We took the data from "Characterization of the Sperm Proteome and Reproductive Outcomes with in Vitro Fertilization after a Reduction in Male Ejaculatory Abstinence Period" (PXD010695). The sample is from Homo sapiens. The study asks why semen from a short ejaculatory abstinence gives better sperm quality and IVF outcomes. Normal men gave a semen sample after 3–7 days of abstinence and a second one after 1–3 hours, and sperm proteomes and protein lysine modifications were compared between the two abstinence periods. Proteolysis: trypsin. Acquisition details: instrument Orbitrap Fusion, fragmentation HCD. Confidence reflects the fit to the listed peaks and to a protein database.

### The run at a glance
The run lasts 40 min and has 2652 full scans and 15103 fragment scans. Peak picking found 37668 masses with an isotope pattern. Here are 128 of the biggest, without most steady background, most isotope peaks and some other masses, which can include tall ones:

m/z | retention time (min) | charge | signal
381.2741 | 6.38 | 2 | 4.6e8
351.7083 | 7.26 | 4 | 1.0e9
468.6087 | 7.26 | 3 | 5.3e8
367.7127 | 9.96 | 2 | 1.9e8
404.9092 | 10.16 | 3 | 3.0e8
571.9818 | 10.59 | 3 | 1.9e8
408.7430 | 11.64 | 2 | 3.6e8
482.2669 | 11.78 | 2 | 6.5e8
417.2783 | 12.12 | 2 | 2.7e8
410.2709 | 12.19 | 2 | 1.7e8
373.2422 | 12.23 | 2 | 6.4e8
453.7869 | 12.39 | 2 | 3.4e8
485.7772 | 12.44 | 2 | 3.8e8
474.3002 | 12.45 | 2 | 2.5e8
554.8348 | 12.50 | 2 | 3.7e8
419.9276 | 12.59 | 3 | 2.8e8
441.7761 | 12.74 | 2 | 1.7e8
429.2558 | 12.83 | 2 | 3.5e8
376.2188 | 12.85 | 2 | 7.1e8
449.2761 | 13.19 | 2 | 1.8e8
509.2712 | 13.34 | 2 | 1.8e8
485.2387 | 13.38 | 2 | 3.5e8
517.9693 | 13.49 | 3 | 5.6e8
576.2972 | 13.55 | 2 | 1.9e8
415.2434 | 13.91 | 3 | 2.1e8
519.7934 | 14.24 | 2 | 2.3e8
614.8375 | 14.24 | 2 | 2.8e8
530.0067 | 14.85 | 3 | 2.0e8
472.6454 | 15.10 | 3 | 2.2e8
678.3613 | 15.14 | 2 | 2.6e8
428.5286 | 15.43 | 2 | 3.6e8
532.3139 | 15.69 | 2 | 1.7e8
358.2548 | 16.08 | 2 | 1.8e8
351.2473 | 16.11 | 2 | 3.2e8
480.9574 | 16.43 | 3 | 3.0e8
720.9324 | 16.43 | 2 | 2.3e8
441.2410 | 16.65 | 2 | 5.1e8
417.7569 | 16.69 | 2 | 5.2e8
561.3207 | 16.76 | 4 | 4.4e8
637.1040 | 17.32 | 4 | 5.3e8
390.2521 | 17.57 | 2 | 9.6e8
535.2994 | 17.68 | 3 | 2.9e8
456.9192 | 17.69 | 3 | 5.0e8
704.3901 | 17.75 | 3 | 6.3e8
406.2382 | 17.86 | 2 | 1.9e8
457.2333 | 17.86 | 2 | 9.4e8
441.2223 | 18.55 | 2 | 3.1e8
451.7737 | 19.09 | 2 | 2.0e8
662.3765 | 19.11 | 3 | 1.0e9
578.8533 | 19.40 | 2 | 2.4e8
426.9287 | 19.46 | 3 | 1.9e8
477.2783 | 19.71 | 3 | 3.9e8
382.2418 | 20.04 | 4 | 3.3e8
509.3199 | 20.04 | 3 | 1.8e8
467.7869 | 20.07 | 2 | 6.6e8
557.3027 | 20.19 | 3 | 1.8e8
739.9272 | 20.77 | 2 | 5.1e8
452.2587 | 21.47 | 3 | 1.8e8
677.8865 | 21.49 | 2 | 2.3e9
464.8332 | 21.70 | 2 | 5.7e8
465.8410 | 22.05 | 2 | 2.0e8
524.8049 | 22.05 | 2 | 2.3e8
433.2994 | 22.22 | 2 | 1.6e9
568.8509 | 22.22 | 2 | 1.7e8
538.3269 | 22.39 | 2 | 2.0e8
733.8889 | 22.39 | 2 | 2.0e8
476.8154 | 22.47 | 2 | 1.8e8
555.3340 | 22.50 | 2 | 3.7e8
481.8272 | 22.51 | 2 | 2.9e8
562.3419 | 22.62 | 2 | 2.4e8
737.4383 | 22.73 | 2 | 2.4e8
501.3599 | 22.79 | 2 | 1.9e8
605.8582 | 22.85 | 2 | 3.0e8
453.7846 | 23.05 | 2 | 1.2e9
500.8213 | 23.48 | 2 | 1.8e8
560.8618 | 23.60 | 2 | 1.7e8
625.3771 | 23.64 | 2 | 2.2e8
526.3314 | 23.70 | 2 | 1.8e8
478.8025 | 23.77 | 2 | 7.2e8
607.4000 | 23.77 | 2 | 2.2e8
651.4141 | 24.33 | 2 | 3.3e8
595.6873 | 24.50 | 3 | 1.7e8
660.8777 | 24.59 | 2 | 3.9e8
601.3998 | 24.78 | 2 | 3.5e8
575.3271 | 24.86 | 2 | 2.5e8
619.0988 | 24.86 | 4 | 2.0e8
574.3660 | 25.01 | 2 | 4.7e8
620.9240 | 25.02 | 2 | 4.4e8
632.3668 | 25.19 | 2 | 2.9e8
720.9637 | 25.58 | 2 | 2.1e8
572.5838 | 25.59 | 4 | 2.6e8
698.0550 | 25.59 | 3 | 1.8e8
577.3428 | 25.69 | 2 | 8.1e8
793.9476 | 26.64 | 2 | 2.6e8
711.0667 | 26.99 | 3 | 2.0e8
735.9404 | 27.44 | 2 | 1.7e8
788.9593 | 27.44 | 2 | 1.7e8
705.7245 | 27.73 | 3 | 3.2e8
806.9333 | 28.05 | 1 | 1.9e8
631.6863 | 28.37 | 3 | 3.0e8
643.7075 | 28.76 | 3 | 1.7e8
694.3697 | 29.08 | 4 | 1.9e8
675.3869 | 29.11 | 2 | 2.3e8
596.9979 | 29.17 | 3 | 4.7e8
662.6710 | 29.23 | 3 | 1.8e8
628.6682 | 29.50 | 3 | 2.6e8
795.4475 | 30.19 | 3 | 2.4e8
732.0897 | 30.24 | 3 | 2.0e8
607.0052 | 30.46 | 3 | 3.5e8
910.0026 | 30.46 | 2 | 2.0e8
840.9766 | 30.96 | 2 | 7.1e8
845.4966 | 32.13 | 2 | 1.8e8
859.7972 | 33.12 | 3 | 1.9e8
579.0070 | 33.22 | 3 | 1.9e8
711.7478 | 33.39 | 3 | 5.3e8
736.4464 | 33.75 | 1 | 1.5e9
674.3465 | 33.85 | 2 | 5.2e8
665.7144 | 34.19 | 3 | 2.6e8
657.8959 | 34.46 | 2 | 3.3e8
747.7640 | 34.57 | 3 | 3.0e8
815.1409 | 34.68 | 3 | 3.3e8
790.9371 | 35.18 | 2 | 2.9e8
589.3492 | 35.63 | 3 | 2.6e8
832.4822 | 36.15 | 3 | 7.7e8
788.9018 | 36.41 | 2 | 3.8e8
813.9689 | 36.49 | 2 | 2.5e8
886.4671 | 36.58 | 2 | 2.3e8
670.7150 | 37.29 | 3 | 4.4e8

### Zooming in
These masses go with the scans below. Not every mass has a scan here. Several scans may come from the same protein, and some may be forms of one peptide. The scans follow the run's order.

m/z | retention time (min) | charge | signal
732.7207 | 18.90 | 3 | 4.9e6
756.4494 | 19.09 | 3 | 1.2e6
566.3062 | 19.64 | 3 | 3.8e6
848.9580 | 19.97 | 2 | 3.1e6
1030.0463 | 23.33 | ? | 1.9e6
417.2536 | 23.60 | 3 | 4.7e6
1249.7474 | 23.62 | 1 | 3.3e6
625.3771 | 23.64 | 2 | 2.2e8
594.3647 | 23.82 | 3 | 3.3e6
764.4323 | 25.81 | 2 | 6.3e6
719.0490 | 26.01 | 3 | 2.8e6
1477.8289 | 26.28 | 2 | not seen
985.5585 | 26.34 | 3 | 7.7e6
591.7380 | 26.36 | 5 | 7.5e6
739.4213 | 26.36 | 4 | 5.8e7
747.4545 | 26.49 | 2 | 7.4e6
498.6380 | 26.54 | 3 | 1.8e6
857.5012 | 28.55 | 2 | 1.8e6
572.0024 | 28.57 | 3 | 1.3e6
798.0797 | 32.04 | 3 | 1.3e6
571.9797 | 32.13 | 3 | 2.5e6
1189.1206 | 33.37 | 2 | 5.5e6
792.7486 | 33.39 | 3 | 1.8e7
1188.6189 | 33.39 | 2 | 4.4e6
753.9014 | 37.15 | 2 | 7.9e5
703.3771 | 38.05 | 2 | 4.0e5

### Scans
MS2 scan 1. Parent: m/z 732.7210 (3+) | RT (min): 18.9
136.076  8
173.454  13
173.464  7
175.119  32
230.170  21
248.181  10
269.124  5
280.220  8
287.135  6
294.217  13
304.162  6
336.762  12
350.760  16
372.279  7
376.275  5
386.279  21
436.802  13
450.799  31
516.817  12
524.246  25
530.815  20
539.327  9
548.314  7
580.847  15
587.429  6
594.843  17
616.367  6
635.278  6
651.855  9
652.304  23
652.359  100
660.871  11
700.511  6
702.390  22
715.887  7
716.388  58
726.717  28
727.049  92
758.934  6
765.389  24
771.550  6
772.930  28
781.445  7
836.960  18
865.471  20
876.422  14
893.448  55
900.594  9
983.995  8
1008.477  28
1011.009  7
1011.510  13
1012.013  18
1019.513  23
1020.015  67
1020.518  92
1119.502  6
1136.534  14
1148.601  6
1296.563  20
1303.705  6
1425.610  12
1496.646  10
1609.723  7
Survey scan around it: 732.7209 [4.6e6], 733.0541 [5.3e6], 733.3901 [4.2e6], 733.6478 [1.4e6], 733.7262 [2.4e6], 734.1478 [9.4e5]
Assignments: y1 175.119; y2 304.162; y4 524.246; y5 652.304; y6 765.389; y7 893.448; y8 1008.477; y9 1136.534; y10 1296.563; y11 1425.610; y12 1496.646; y13 1609.723; b1 587.429; b1 2+ 294.217; b2 700.511; b2 2+ 350.760; b3 771.550; b3 2+ 386.279; b4 900.594; b4 2+ 450.799; b5 2+ 530.815; b6 2+ 594.843; b7 1303.705; b7 2+ 652.359; b8 2+ 716.388; b9 2+ 772.930; b10 2+ 836.960; b11 2+ 865.471; y2-NH3 287.135; y5-NH3 635.278; y7-NH3 876.422; y9-NH3 1119.502; parent-H2O 3+ 726.717; parent-NH3 3+ 727.049; imm(Y) 136.076; intact tag 230.170
Peptide call: [+229.1629]-K[+229.1629]LAEC[+57.0215]QDQLQGYER, high

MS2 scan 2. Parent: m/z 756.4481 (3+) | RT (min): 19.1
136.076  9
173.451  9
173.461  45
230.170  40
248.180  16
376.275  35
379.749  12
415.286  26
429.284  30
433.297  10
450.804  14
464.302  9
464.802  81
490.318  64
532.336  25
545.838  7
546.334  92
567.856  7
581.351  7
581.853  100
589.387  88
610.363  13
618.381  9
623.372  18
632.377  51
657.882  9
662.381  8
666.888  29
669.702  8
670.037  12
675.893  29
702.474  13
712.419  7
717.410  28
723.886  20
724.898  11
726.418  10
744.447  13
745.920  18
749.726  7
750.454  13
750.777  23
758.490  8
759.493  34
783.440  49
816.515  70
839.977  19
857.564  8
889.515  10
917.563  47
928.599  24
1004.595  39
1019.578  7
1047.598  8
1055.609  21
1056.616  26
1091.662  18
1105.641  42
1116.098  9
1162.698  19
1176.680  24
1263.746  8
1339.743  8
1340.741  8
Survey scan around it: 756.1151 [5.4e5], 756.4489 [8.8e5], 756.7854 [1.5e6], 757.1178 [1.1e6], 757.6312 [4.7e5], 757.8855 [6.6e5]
Assignments: y1 376.275; y2 490.318; y3 589.387; y4 702.474; y5 759.493; y6 816.515; y7 917.563; y8 1004.595; y9 1105.641; y10 1176.680; y11 1339.743; b3 758.490; b3 2+ 379.749; b4 857.564; b4 2+ 429.284; b5 928.599; b5 2+ 464.802; b6 1091.662; b6 2+ 546.334; b7 1162.698; b7 2+ 581.853; b8 1263.746; b8 2+ 632.377; b9 2+ 675.893; b10 2+ 726.418; b12 2+ 783.440; b13 2+ 839.977; b14 2+ 889.515; b8-H2O 2+ 623.372; b9-H2O 2+ 666.888; b10-H2O 2+ 717.410; b11-H2O 2+ 745.920; parent-NH3 3+ 750.777; imm(Y) 136.076; intact tag 230.170; y11 M+1 1340.741
Peptide call: [+229.1629]-K[+229.1629]GNVAYATSTGGIVNK[+229.1629], high

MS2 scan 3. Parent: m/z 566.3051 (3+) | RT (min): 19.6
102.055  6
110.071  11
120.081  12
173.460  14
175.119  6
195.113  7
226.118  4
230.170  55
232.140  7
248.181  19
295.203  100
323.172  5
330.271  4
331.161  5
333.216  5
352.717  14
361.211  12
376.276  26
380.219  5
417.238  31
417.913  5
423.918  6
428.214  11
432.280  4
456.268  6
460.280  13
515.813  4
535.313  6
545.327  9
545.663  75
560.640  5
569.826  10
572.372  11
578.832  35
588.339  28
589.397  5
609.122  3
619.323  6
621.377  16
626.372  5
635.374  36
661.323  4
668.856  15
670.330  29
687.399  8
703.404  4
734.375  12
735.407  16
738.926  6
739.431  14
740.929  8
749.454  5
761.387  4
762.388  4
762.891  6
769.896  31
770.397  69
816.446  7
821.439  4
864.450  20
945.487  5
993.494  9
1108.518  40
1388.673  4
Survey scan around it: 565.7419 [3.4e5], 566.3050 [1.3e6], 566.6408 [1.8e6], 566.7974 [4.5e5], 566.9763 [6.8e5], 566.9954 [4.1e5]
Assignments: y1 376.276; y3 589.397; y3 2+ 295.203; y4 2+ 352.717; y5 2+ 417.238; y8 2+ 619.323; y9 2+ 668.856; b1 361.211; b2 460.280; b3 588.339; b4 735.407; b5 864.450; b6 993.494; b7 1108.518; b9 2+ 661.323; y3-NH3 572.372; y4-NH3 687.399; y5-NH3 816.446; y6-NH3 945.487; a1 333.216; a2 432.280; imm(E) 102.055; imm(F) 120.081; intact tag 230.170
Peptide call: [+229.1629]-MVQFEEN[+0.9840]GRK[+229.1629], fairly high

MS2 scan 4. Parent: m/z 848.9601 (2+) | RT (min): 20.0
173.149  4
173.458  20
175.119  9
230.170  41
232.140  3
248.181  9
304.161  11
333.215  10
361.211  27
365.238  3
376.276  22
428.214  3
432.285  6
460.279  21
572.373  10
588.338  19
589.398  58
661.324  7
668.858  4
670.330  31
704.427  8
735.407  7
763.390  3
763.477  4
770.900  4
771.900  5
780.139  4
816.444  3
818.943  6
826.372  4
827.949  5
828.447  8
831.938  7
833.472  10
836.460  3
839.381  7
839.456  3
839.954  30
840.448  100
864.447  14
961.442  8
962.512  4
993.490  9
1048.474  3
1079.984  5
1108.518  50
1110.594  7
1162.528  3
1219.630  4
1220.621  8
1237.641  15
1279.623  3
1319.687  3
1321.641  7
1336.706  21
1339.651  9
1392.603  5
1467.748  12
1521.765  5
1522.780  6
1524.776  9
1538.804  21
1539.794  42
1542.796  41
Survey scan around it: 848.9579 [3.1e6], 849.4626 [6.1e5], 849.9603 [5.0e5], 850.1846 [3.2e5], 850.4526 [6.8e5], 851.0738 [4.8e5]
Same neutral mass as scan 3, in a different charge state and at about the same time. Recurring here: that scan's b4, b5, b6, b7, b9 2+, y1, y3 and y9 2+.
Assignments: y1 376.276; y3 589.398; y4 704.427; y5 833.472; y6 962.512; y8 1237.641; y9 1336.706; y9 2+ 668.858; b1 361.211; b2 460.279; b3 588.338; b4 735.407; b5 864.447; b6 993.490; b7 1108.518; b9 1321.641; b9 2+ 661.324; y3-NH3 572.373; y5-NH3 816.444; y8-H2O 1219.630; y8-NH3 1220.621; y9-NH3 1319.687; a1 333.215; a2 432.285; parent-H2O 2+ 839.954; parent-NH3 2+ 840.448; intact tag 230.170
Peptide call: [+229.1629]-MVQFEEN[+0.9840]GRK[+229.1629], high

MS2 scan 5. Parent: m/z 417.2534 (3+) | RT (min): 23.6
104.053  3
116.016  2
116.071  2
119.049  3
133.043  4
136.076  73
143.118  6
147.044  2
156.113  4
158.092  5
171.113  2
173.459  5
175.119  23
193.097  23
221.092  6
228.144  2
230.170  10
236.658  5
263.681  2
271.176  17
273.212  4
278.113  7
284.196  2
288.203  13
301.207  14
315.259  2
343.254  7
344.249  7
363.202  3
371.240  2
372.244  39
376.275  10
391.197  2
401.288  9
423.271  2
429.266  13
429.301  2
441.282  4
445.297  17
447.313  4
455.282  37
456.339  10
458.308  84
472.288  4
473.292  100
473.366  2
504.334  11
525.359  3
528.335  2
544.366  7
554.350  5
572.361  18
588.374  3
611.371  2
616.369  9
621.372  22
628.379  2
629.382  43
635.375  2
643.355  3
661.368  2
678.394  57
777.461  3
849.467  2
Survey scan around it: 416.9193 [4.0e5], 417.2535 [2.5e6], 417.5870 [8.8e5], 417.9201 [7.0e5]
Assignments: y1 175.119; y2 288.203; y3 401.288; y4 458.308; y5 621.372; y6 678.394; y7 777.461; b1 301.207; b2 372.244; b3 473.292; b4 572.361; b5 629.382; b7 849.467; y1-NH3 158.092; y2-NH3 271.176; y4-NH3 441.282; y6-NH3 661.368; b3-H2O 455.282; b4-H2O 554.350; b5-H2O 611.371; a1 273.212; a2 344.249; a3 445.297; a4 544.366; int(GI-CO) 143.118; int(GI) 171.113; int(GY-CO) 193.097; int(GY) 221.092; int(GYG) 278.113; int(GIL) 284.196; int(GYGI) 391.197; imm(Y) 136.076; intact tag 230.170
Peptide call: [+229.1629]-AATVGYGILR, high

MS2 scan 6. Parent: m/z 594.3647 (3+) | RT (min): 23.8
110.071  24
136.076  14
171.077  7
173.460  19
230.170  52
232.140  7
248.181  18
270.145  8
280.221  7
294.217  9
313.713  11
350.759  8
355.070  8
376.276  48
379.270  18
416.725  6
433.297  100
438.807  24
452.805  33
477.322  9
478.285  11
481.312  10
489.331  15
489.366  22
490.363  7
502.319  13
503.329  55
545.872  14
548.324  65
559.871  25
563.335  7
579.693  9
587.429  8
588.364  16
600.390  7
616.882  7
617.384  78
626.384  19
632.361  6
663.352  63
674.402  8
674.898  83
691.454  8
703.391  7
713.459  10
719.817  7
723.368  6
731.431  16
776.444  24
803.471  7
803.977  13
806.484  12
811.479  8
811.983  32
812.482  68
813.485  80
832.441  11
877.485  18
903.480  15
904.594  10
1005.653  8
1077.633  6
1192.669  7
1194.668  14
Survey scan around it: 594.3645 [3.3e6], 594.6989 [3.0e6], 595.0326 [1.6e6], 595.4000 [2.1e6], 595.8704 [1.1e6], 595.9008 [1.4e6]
Assignments: y1 376.276; y2 433.297; y6 877.485; b4 904.594; b4 2+ 452.805; b5 1005.653; b5 2+ 503.329; b8 2+ 674.898; parent-H2O 3+ 588.364; intact tag 230.170
Peptide call: [+229.1629]-FVAK[+229.1629]TEDVGK[+229.1629], very low; alternatively [+229.1629]-FVAK[+229.1629]TEVDGK[+229.1629], very low
These differ by one swap of neighbours.

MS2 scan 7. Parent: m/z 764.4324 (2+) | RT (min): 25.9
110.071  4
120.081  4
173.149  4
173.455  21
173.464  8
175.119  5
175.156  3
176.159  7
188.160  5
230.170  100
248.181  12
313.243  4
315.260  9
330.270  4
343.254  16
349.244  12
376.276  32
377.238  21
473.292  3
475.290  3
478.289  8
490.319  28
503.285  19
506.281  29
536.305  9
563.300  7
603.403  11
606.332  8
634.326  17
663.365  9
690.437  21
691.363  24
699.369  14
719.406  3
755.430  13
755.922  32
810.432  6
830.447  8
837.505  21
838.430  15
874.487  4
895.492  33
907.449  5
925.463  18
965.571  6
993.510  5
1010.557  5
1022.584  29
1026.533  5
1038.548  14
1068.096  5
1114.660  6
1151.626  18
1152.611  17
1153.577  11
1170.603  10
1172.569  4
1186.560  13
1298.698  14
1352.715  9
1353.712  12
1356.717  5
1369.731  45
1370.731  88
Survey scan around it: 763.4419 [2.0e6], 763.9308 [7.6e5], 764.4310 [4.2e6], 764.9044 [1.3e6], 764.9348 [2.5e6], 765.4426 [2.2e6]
Assignments: y1 376.276; y2 490.319; y3 603.403; y4 690.437; y5 837.505; y6 965.571; y7 1022.584; y8 1151.626; b1 377.238; b2 506.281; b3 563.300; b4 691.363; b5 838.430; b6 925.463; b7 1038.548; y2-NH3 473.292; y7-NH3 2+ 503.285; b6-H2O 907.449; a1 349.244; a2 478.289; a4 663.365; a5 810.432; a7 1010.557; parent-H2O 2+ 755.430; parent-NH3 2+ 755.922; imm(F) 120.081; intact tag 230.170
Peptide call: [+229.1629]-FEGQFSINK[+229.1629], high

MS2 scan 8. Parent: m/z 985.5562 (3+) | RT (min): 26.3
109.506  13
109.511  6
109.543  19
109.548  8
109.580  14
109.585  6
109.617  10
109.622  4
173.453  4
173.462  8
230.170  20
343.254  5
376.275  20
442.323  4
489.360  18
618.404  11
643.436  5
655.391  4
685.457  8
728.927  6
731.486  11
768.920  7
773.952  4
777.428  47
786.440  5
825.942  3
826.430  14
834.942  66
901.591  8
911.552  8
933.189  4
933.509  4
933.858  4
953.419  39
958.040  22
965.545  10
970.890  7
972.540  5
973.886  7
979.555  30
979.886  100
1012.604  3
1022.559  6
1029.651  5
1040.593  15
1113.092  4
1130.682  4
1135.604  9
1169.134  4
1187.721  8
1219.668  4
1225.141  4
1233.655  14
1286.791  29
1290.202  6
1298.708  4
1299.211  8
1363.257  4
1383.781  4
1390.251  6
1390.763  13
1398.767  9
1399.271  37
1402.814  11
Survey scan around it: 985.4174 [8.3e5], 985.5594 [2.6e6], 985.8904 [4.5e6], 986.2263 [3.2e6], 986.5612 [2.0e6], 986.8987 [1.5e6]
Assignments: y1 376.275; y2 489.360; y3 618.404; y4 731.486; y6 901.591; y8 1029.651; y10 1187.721; y11 1286.791; y16 2+ 958.040; y17 2+ 1022.559; y19 2+ 1135.604; b1 343.254; b2 442.323; b4 685.457; b6 911.552; b7 1040.593; b9 2+ 655.391; b11 2+ 777.428; b12 2+ 834.942; b20 2+ 1169.134; b21 2+ 1233.655; b22 2+ 1290.202; b11-NH3 2+ 768.920; b12-H2O 2+ 825.942; b12-NH3 2+ 826.430; b21-NH3 2+ 1225.141; a7 1012.604; parent-H2O 3+ 979.555; parent-NH3 3+ 979.886; intact tag 230.170
Peptide call: [+229.1629]-IVSRPEELREDDVGTGAGLLEIK[+229.1629], high

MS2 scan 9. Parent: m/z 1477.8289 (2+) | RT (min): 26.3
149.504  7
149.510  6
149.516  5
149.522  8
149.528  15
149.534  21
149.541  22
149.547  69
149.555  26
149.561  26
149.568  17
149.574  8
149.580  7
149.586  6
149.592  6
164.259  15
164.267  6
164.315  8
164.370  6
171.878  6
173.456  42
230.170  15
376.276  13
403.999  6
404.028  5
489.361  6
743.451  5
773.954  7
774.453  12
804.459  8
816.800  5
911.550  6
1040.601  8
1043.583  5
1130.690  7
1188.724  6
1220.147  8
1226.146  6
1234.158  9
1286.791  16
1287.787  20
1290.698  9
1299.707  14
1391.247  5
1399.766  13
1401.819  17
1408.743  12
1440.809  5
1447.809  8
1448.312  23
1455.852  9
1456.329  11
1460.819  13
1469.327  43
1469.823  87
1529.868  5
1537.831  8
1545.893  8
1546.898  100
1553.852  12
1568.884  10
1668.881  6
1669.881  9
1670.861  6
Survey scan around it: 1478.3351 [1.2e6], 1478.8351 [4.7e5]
Same neutral mass as scan 8, in a different charge state and at about the same time. The peaks in common include scan 8's b6, b7, y1, y2 and y11.
Assignments: y1 376.276; y2 489.361; y9 1130.690; y11 1286.791; y12 1401.819; b6 911.550; b7 1040.601; b11 1553.852; b12 1668.881; parent-NH3 2+ 1469.327; intact tag 230.170; y11 M+1 1287.787; parent-NH3 2+ M+1 1469.823; b12 M+1 1669.881
Peptide call: [+229.1629]-IVSRPEELREDDVGTGAGLLEIK[+229.1629], fairly high

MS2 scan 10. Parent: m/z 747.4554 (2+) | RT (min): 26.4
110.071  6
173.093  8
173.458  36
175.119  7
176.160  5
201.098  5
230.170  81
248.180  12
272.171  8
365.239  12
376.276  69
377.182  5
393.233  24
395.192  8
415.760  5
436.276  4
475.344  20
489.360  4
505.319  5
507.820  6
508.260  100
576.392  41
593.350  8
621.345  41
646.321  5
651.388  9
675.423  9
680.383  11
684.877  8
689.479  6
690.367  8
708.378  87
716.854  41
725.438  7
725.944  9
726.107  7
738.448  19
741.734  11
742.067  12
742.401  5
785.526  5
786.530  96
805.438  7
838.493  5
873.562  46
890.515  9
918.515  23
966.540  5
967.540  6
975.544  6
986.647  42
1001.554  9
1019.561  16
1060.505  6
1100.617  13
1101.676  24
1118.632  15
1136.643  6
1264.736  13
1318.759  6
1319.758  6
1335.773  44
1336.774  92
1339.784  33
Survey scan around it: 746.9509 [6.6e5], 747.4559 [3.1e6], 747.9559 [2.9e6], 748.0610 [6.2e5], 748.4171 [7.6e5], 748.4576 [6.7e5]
Assignments: y1 376.276; y2 475.344; y3 576.392; y4 689.479; y5 786.530; y6 873.562; y7 986.647; y8 1101.676; b1 393.233; b2 508.260; b3 621.345; b4 708.378; b5 805.438; b6 918.515; b7 1019.561; b8 1118.632; b4-H2O 690.367; b7-H2O 1001.554; b8-H2O 1100.617; a1 365.239; a3 593.350; a4 680.383; a6 890.515; parent-H2O 2+ 738.448; intact tag 230.170
Peptide call: [+229.1629]-YDLSPITVK[+229.1629], high

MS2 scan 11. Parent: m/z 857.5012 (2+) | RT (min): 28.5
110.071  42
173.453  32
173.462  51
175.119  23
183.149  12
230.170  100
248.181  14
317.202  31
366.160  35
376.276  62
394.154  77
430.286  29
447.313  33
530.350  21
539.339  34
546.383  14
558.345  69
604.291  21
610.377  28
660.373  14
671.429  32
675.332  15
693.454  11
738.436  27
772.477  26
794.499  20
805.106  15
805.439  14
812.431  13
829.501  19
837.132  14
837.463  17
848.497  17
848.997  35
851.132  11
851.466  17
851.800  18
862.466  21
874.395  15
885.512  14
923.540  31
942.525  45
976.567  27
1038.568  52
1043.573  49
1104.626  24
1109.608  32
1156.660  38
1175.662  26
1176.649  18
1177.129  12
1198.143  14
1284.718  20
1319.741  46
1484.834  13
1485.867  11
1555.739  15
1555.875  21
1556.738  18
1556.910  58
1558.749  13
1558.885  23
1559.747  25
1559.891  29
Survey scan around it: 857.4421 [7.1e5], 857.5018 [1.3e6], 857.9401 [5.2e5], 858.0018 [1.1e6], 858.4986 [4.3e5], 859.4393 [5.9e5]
Assignments: y1 376.276; y2 539.339; y3 610.377; y4 738.436; y5 885.512; y6 942.525; y7 1043.573; y8 1156.660; y9 1284.718; b1 317.202; b2 430.286; b3 558.345; b4 671.429; b5 772.477; b6 829.501; b7 976.567; b8 1104.626; b9 1175.662; a3 530.350; parent-H2O 2+ 848.497; intact tag 230.170; parent-H2O 2+ M+1 848.997
Peptide call: [+229.1629]-SLQLTGFQAYK[+229.1629], high

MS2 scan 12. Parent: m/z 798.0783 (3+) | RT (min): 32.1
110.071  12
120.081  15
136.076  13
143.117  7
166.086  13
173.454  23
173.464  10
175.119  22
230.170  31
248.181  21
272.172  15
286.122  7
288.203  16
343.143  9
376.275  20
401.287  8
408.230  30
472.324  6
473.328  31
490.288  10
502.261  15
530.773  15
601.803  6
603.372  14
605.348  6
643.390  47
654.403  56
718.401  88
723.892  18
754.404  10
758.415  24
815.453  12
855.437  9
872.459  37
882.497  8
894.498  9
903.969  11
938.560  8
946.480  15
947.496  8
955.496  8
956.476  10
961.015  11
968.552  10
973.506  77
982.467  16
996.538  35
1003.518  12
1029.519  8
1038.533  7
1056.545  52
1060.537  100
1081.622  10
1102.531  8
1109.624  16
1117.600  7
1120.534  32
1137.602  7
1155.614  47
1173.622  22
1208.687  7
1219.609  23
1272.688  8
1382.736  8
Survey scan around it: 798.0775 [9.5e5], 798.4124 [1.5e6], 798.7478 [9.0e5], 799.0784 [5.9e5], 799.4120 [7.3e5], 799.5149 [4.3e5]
Assignments: y1 175.119; y2 288.203; y3 401.287; y4 472.324; y6 643.390; y7 758.415; y8 872.459; y9 973.506; y10 1120.534; y11 1219.609; b2 490.288; b3 603.372; b4 718.401; b5 815.453; b7 1003.518; b8 1060.537; b9 1173.622; b10 1272.688; y8-NH3 855.437; y9-H2O 955.496; y9-NH3 956.476; y10-CH4SO 1056.545; y10-H2O 1102.531; y14-CH4SO 1382.736; b4-CH4SO 654.403; b6-CH4SO 882.497; b8-CH4SO 996.538; b9-CH4SO 1109.624; b9-H2O 1155.614; b10-CH4SO 1208.687; int(PMG) 286.122; int(PMGG) 343.143; intact tag 230.170
Peptide call: [+229.1629]-M[+15.9949]LLDPMGGIVM[+15.9949]TNDGNAILR, high

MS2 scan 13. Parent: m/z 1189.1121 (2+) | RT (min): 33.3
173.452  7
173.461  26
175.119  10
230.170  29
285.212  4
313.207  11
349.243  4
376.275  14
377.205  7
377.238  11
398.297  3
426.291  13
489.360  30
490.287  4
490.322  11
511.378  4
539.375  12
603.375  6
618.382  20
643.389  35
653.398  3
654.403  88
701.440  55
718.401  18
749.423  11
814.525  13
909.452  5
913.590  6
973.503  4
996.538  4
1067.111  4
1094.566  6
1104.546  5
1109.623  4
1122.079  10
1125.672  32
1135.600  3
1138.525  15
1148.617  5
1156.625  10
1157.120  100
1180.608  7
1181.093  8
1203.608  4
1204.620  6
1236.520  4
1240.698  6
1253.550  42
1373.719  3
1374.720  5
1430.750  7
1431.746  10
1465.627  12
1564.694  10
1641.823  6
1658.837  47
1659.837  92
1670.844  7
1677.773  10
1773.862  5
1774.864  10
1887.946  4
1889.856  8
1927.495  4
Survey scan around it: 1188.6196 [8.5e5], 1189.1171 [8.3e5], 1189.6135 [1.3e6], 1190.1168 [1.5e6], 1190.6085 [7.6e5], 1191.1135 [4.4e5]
Assignments: -
Peptide call: no reliable match

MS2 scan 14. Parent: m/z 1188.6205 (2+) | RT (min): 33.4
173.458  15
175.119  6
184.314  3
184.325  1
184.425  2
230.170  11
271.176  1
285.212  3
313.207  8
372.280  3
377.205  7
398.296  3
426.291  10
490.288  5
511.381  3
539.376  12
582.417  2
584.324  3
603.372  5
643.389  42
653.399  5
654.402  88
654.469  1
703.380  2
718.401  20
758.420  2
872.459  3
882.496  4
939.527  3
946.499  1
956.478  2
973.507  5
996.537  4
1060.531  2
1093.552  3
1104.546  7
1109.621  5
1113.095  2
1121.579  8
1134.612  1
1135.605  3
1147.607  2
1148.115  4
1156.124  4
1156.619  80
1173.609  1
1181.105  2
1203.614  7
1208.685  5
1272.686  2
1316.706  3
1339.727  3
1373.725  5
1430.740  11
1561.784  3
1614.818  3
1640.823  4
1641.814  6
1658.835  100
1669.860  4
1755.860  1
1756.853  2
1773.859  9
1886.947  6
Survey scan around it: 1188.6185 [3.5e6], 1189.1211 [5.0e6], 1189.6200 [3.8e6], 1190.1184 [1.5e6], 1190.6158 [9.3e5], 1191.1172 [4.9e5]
Against scan 12, this peptide measures about 15.99 Da lighter. Recurring here: that scan's b4, b8, b10, y1, y6, y7, y8 and y9. Shifted by that mass: scan 12's y10 to 1104.546, y11 to 1203.614.
Assignments: y1 175.119; y6 643.389; y7 758.420; y8 872.459; y9 973.507; y10 1104.546; y11 1203.614; y12 1316.706; y13 1373.725; y14 1430.740; y15 1561.784; y16 1658.835; y17 1773.859; y18 1886.947; b1 377.205; b2 490.288; b3 603.372; b4 718.401; b6 946.499; b8 1060.531; b10 1272.686; y2-NH3 271.176; y9-NH3 956.478; y16-H2O 1640.823; y16-NH3 1641.814; y17-H2O 1755.860; b2-CH4SO 426.291; b3-CH4SO 539.376; b4-CH4SO 654.402; b6-CH4SO 882.496; b8-CH4SO 996.537; b9-CH4SO 1109.621; b10-CH4SO 1208.685; b11-CH4SO 1339.727; parent-CH4SO 2+ 1156.619; intact tag 230.170; y17-H2O M+1 1756.853
Peptide call: [+229.1629]-M[+15.9949]LLDPMGGIVMTNDGNAILR, high

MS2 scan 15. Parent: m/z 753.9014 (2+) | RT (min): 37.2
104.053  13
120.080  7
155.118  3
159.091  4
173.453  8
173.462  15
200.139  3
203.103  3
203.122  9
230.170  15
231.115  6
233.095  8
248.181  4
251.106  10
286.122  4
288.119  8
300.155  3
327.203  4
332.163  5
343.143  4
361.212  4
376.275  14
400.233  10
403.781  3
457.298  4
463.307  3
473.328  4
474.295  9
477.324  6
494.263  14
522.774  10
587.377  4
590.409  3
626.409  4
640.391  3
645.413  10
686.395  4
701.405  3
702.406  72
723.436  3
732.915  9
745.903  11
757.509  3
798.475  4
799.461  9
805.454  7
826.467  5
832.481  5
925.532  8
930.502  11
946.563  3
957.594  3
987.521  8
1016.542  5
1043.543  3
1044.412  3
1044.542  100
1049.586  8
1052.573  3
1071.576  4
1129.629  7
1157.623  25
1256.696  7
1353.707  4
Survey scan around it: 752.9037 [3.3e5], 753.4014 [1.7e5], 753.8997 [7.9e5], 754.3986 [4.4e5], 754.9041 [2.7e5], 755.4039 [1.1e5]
Assignments: y2 251.106; b1 361.212; b2 474.295; b3 587.377; b4 702.406; b5 799.461; b6 930.502; b7 987.521; b8 1044.542; b9 1157.623; b10 1256.696; y2-H2O 233.095; y3-H2O 332.163; a8 1016.542; a9 1129.629; int(VM-CO) 203.122; int(VM) 231.115; int(PMG) 286.122; int(GGIV) 327.203; int(PMGG) 343.143; imm(M) 104.053; intact tag 230.170
Peptide call: [+229.1629]-MLLDPMGGIVMT, high

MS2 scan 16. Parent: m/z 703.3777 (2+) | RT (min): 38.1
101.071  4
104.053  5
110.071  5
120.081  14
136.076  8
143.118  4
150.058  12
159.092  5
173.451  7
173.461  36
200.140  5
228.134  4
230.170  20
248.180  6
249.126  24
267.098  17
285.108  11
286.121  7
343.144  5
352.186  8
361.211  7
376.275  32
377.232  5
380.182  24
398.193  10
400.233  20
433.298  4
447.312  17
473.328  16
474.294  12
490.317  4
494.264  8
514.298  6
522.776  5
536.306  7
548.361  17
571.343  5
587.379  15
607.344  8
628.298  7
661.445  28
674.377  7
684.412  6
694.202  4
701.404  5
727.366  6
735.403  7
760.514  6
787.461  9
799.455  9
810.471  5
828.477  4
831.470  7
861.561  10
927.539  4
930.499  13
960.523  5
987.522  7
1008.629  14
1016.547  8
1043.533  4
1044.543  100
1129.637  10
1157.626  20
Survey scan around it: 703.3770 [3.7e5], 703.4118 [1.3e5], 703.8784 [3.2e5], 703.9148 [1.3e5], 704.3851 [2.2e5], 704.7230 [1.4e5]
Against scan 15, this peptide measures about 101.05 Da lighter. Shared peaks include that scan's b1, b2, b3, b5, b6, b7, b8 and b9. Moved by the same mass: scan 15's y2 to 150.058 (y1 here).
Assignments: y1 150.058; y2 249.126; b1 361.211; b2 474.294; b3 587.379; b5 799.455; b6 930.499; b7 987.522; b8 1044.543; b9 1157.626; a8 1016.547; a9 1129.637; int(GGI) 228.134; int(PMG) 286.121; int(PMGG) 343.144; imm(M) 104.053; intact tag 230.170
Peptide call: [+229.1629]-MLLDPMGGIVM, high

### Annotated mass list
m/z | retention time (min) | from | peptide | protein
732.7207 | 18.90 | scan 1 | [+229.1629]-K[+229.1629]LAEC[+57.0215]QDQLQGYER | ODF2
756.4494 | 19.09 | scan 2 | [+229.1629]-K[+229.1629]GNVAYATSTGGIVNK[+229.1629] | ASRGL1
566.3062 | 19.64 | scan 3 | [+229.1629]-MVQFEEN[+0.9840]GRK[+229.1629] | CCT3
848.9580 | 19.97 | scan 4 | [+229.1629]-MVQFEEN[+0.9840]GRK[+229.1629] | CCT3
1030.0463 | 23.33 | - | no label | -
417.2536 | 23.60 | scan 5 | [+229.1629]-AATVGYGILR | ASRGL1
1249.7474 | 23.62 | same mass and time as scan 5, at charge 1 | [+229.1629]-AATVGYGILR | ASRGL1
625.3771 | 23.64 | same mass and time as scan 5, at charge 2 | [+229.1629]-AATVGYGILR | ASRGL1
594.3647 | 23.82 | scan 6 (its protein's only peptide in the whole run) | [+229.1629]-FVAK[+229.1629]TEDVGK[+229.1629] (only a guess) | TRAPPC11, if the peptide is right (rests on one peptide)
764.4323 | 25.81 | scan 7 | [+229.1629]-FEGQFSINK[+229.1629] | ERGIC1
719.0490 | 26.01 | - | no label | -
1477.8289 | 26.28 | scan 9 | [+229.1629]-IVSRPEELREDDVGTGAGLLEIK[+229.1629] | CCT3
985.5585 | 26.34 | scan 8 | [+229.1629]-IVSRPEELREDDVGTGAGLLEIK[+229.1629] | CCT3
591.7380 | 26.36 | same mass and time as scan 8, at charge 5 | [+229.1629]-IVSRPEELREDDVGTGAGLLEIK[+229.1629] | CCT3
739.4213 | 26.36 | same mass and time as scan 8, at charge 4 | [+229.1629]-IVSRPEELREDDVGTGAGLLEIK[+229.1629] | CCT3
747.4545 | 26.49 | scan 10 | [+229.1629]-YDLSPITVK[+229.1629] | ERGIC1
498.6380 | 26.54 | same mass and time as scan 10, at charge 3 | [+229.1629]-YDLSPITVK[+229.1629] | ERGIC1
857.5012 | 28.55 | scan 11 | [+229.1629]-SLQLTGFQAYK[+229.1629] | VPS11
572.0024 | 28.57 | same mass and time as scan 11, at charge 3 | [+229.1629]-SLQLTGFQAYK[+229.1629] | VPS11
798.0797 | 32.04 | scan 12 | [+229.1629]-M[+15.9949]LLDPMGGIVM[+15.9949]TNDGNAILR | CCT3
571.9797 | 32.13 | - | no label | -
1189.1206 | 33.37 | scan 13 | no label | -
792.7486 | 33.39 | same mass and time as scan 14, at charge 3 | [+229.1629]-M[+15.9949]LLDPMGGIVMTNDGNAILR | CCT3
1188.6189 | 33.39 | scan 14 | [+229.1629]-M[+15.9949]LLDPMGGIVMTNDGNAILR | CCT3
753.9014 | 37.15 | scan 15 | [+229.1629]-MLLDPMGGIVMT | CCT3
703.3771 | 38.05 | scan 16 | [+229.1629]-MLLDPMGGIVM | CCT3

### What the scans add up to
- Scans 2 and 5: 2 peptides of Isoaspartyl peptidase/L-asparaginase (ASRGL1, Q7L266). These scans cover residues 30-39 and 177-192 of its 308 residues.
- Scans 3, 4, 8, 9, 12, 14, 15 and 16: 5 peptides of T-complex protein 1 subunit gamma (CCT3, P49368). These scans cover residues 49-68, 182-191 and 331-353 of its 545 residues.
- Scans 7 and 10: 2 peptides of Endoplasmic reticulum-Golgi intermediate compartment protein 1 (ERGIC1, Q969X5). These scans cover residues 117-125 and 233-241 of its 290 residues.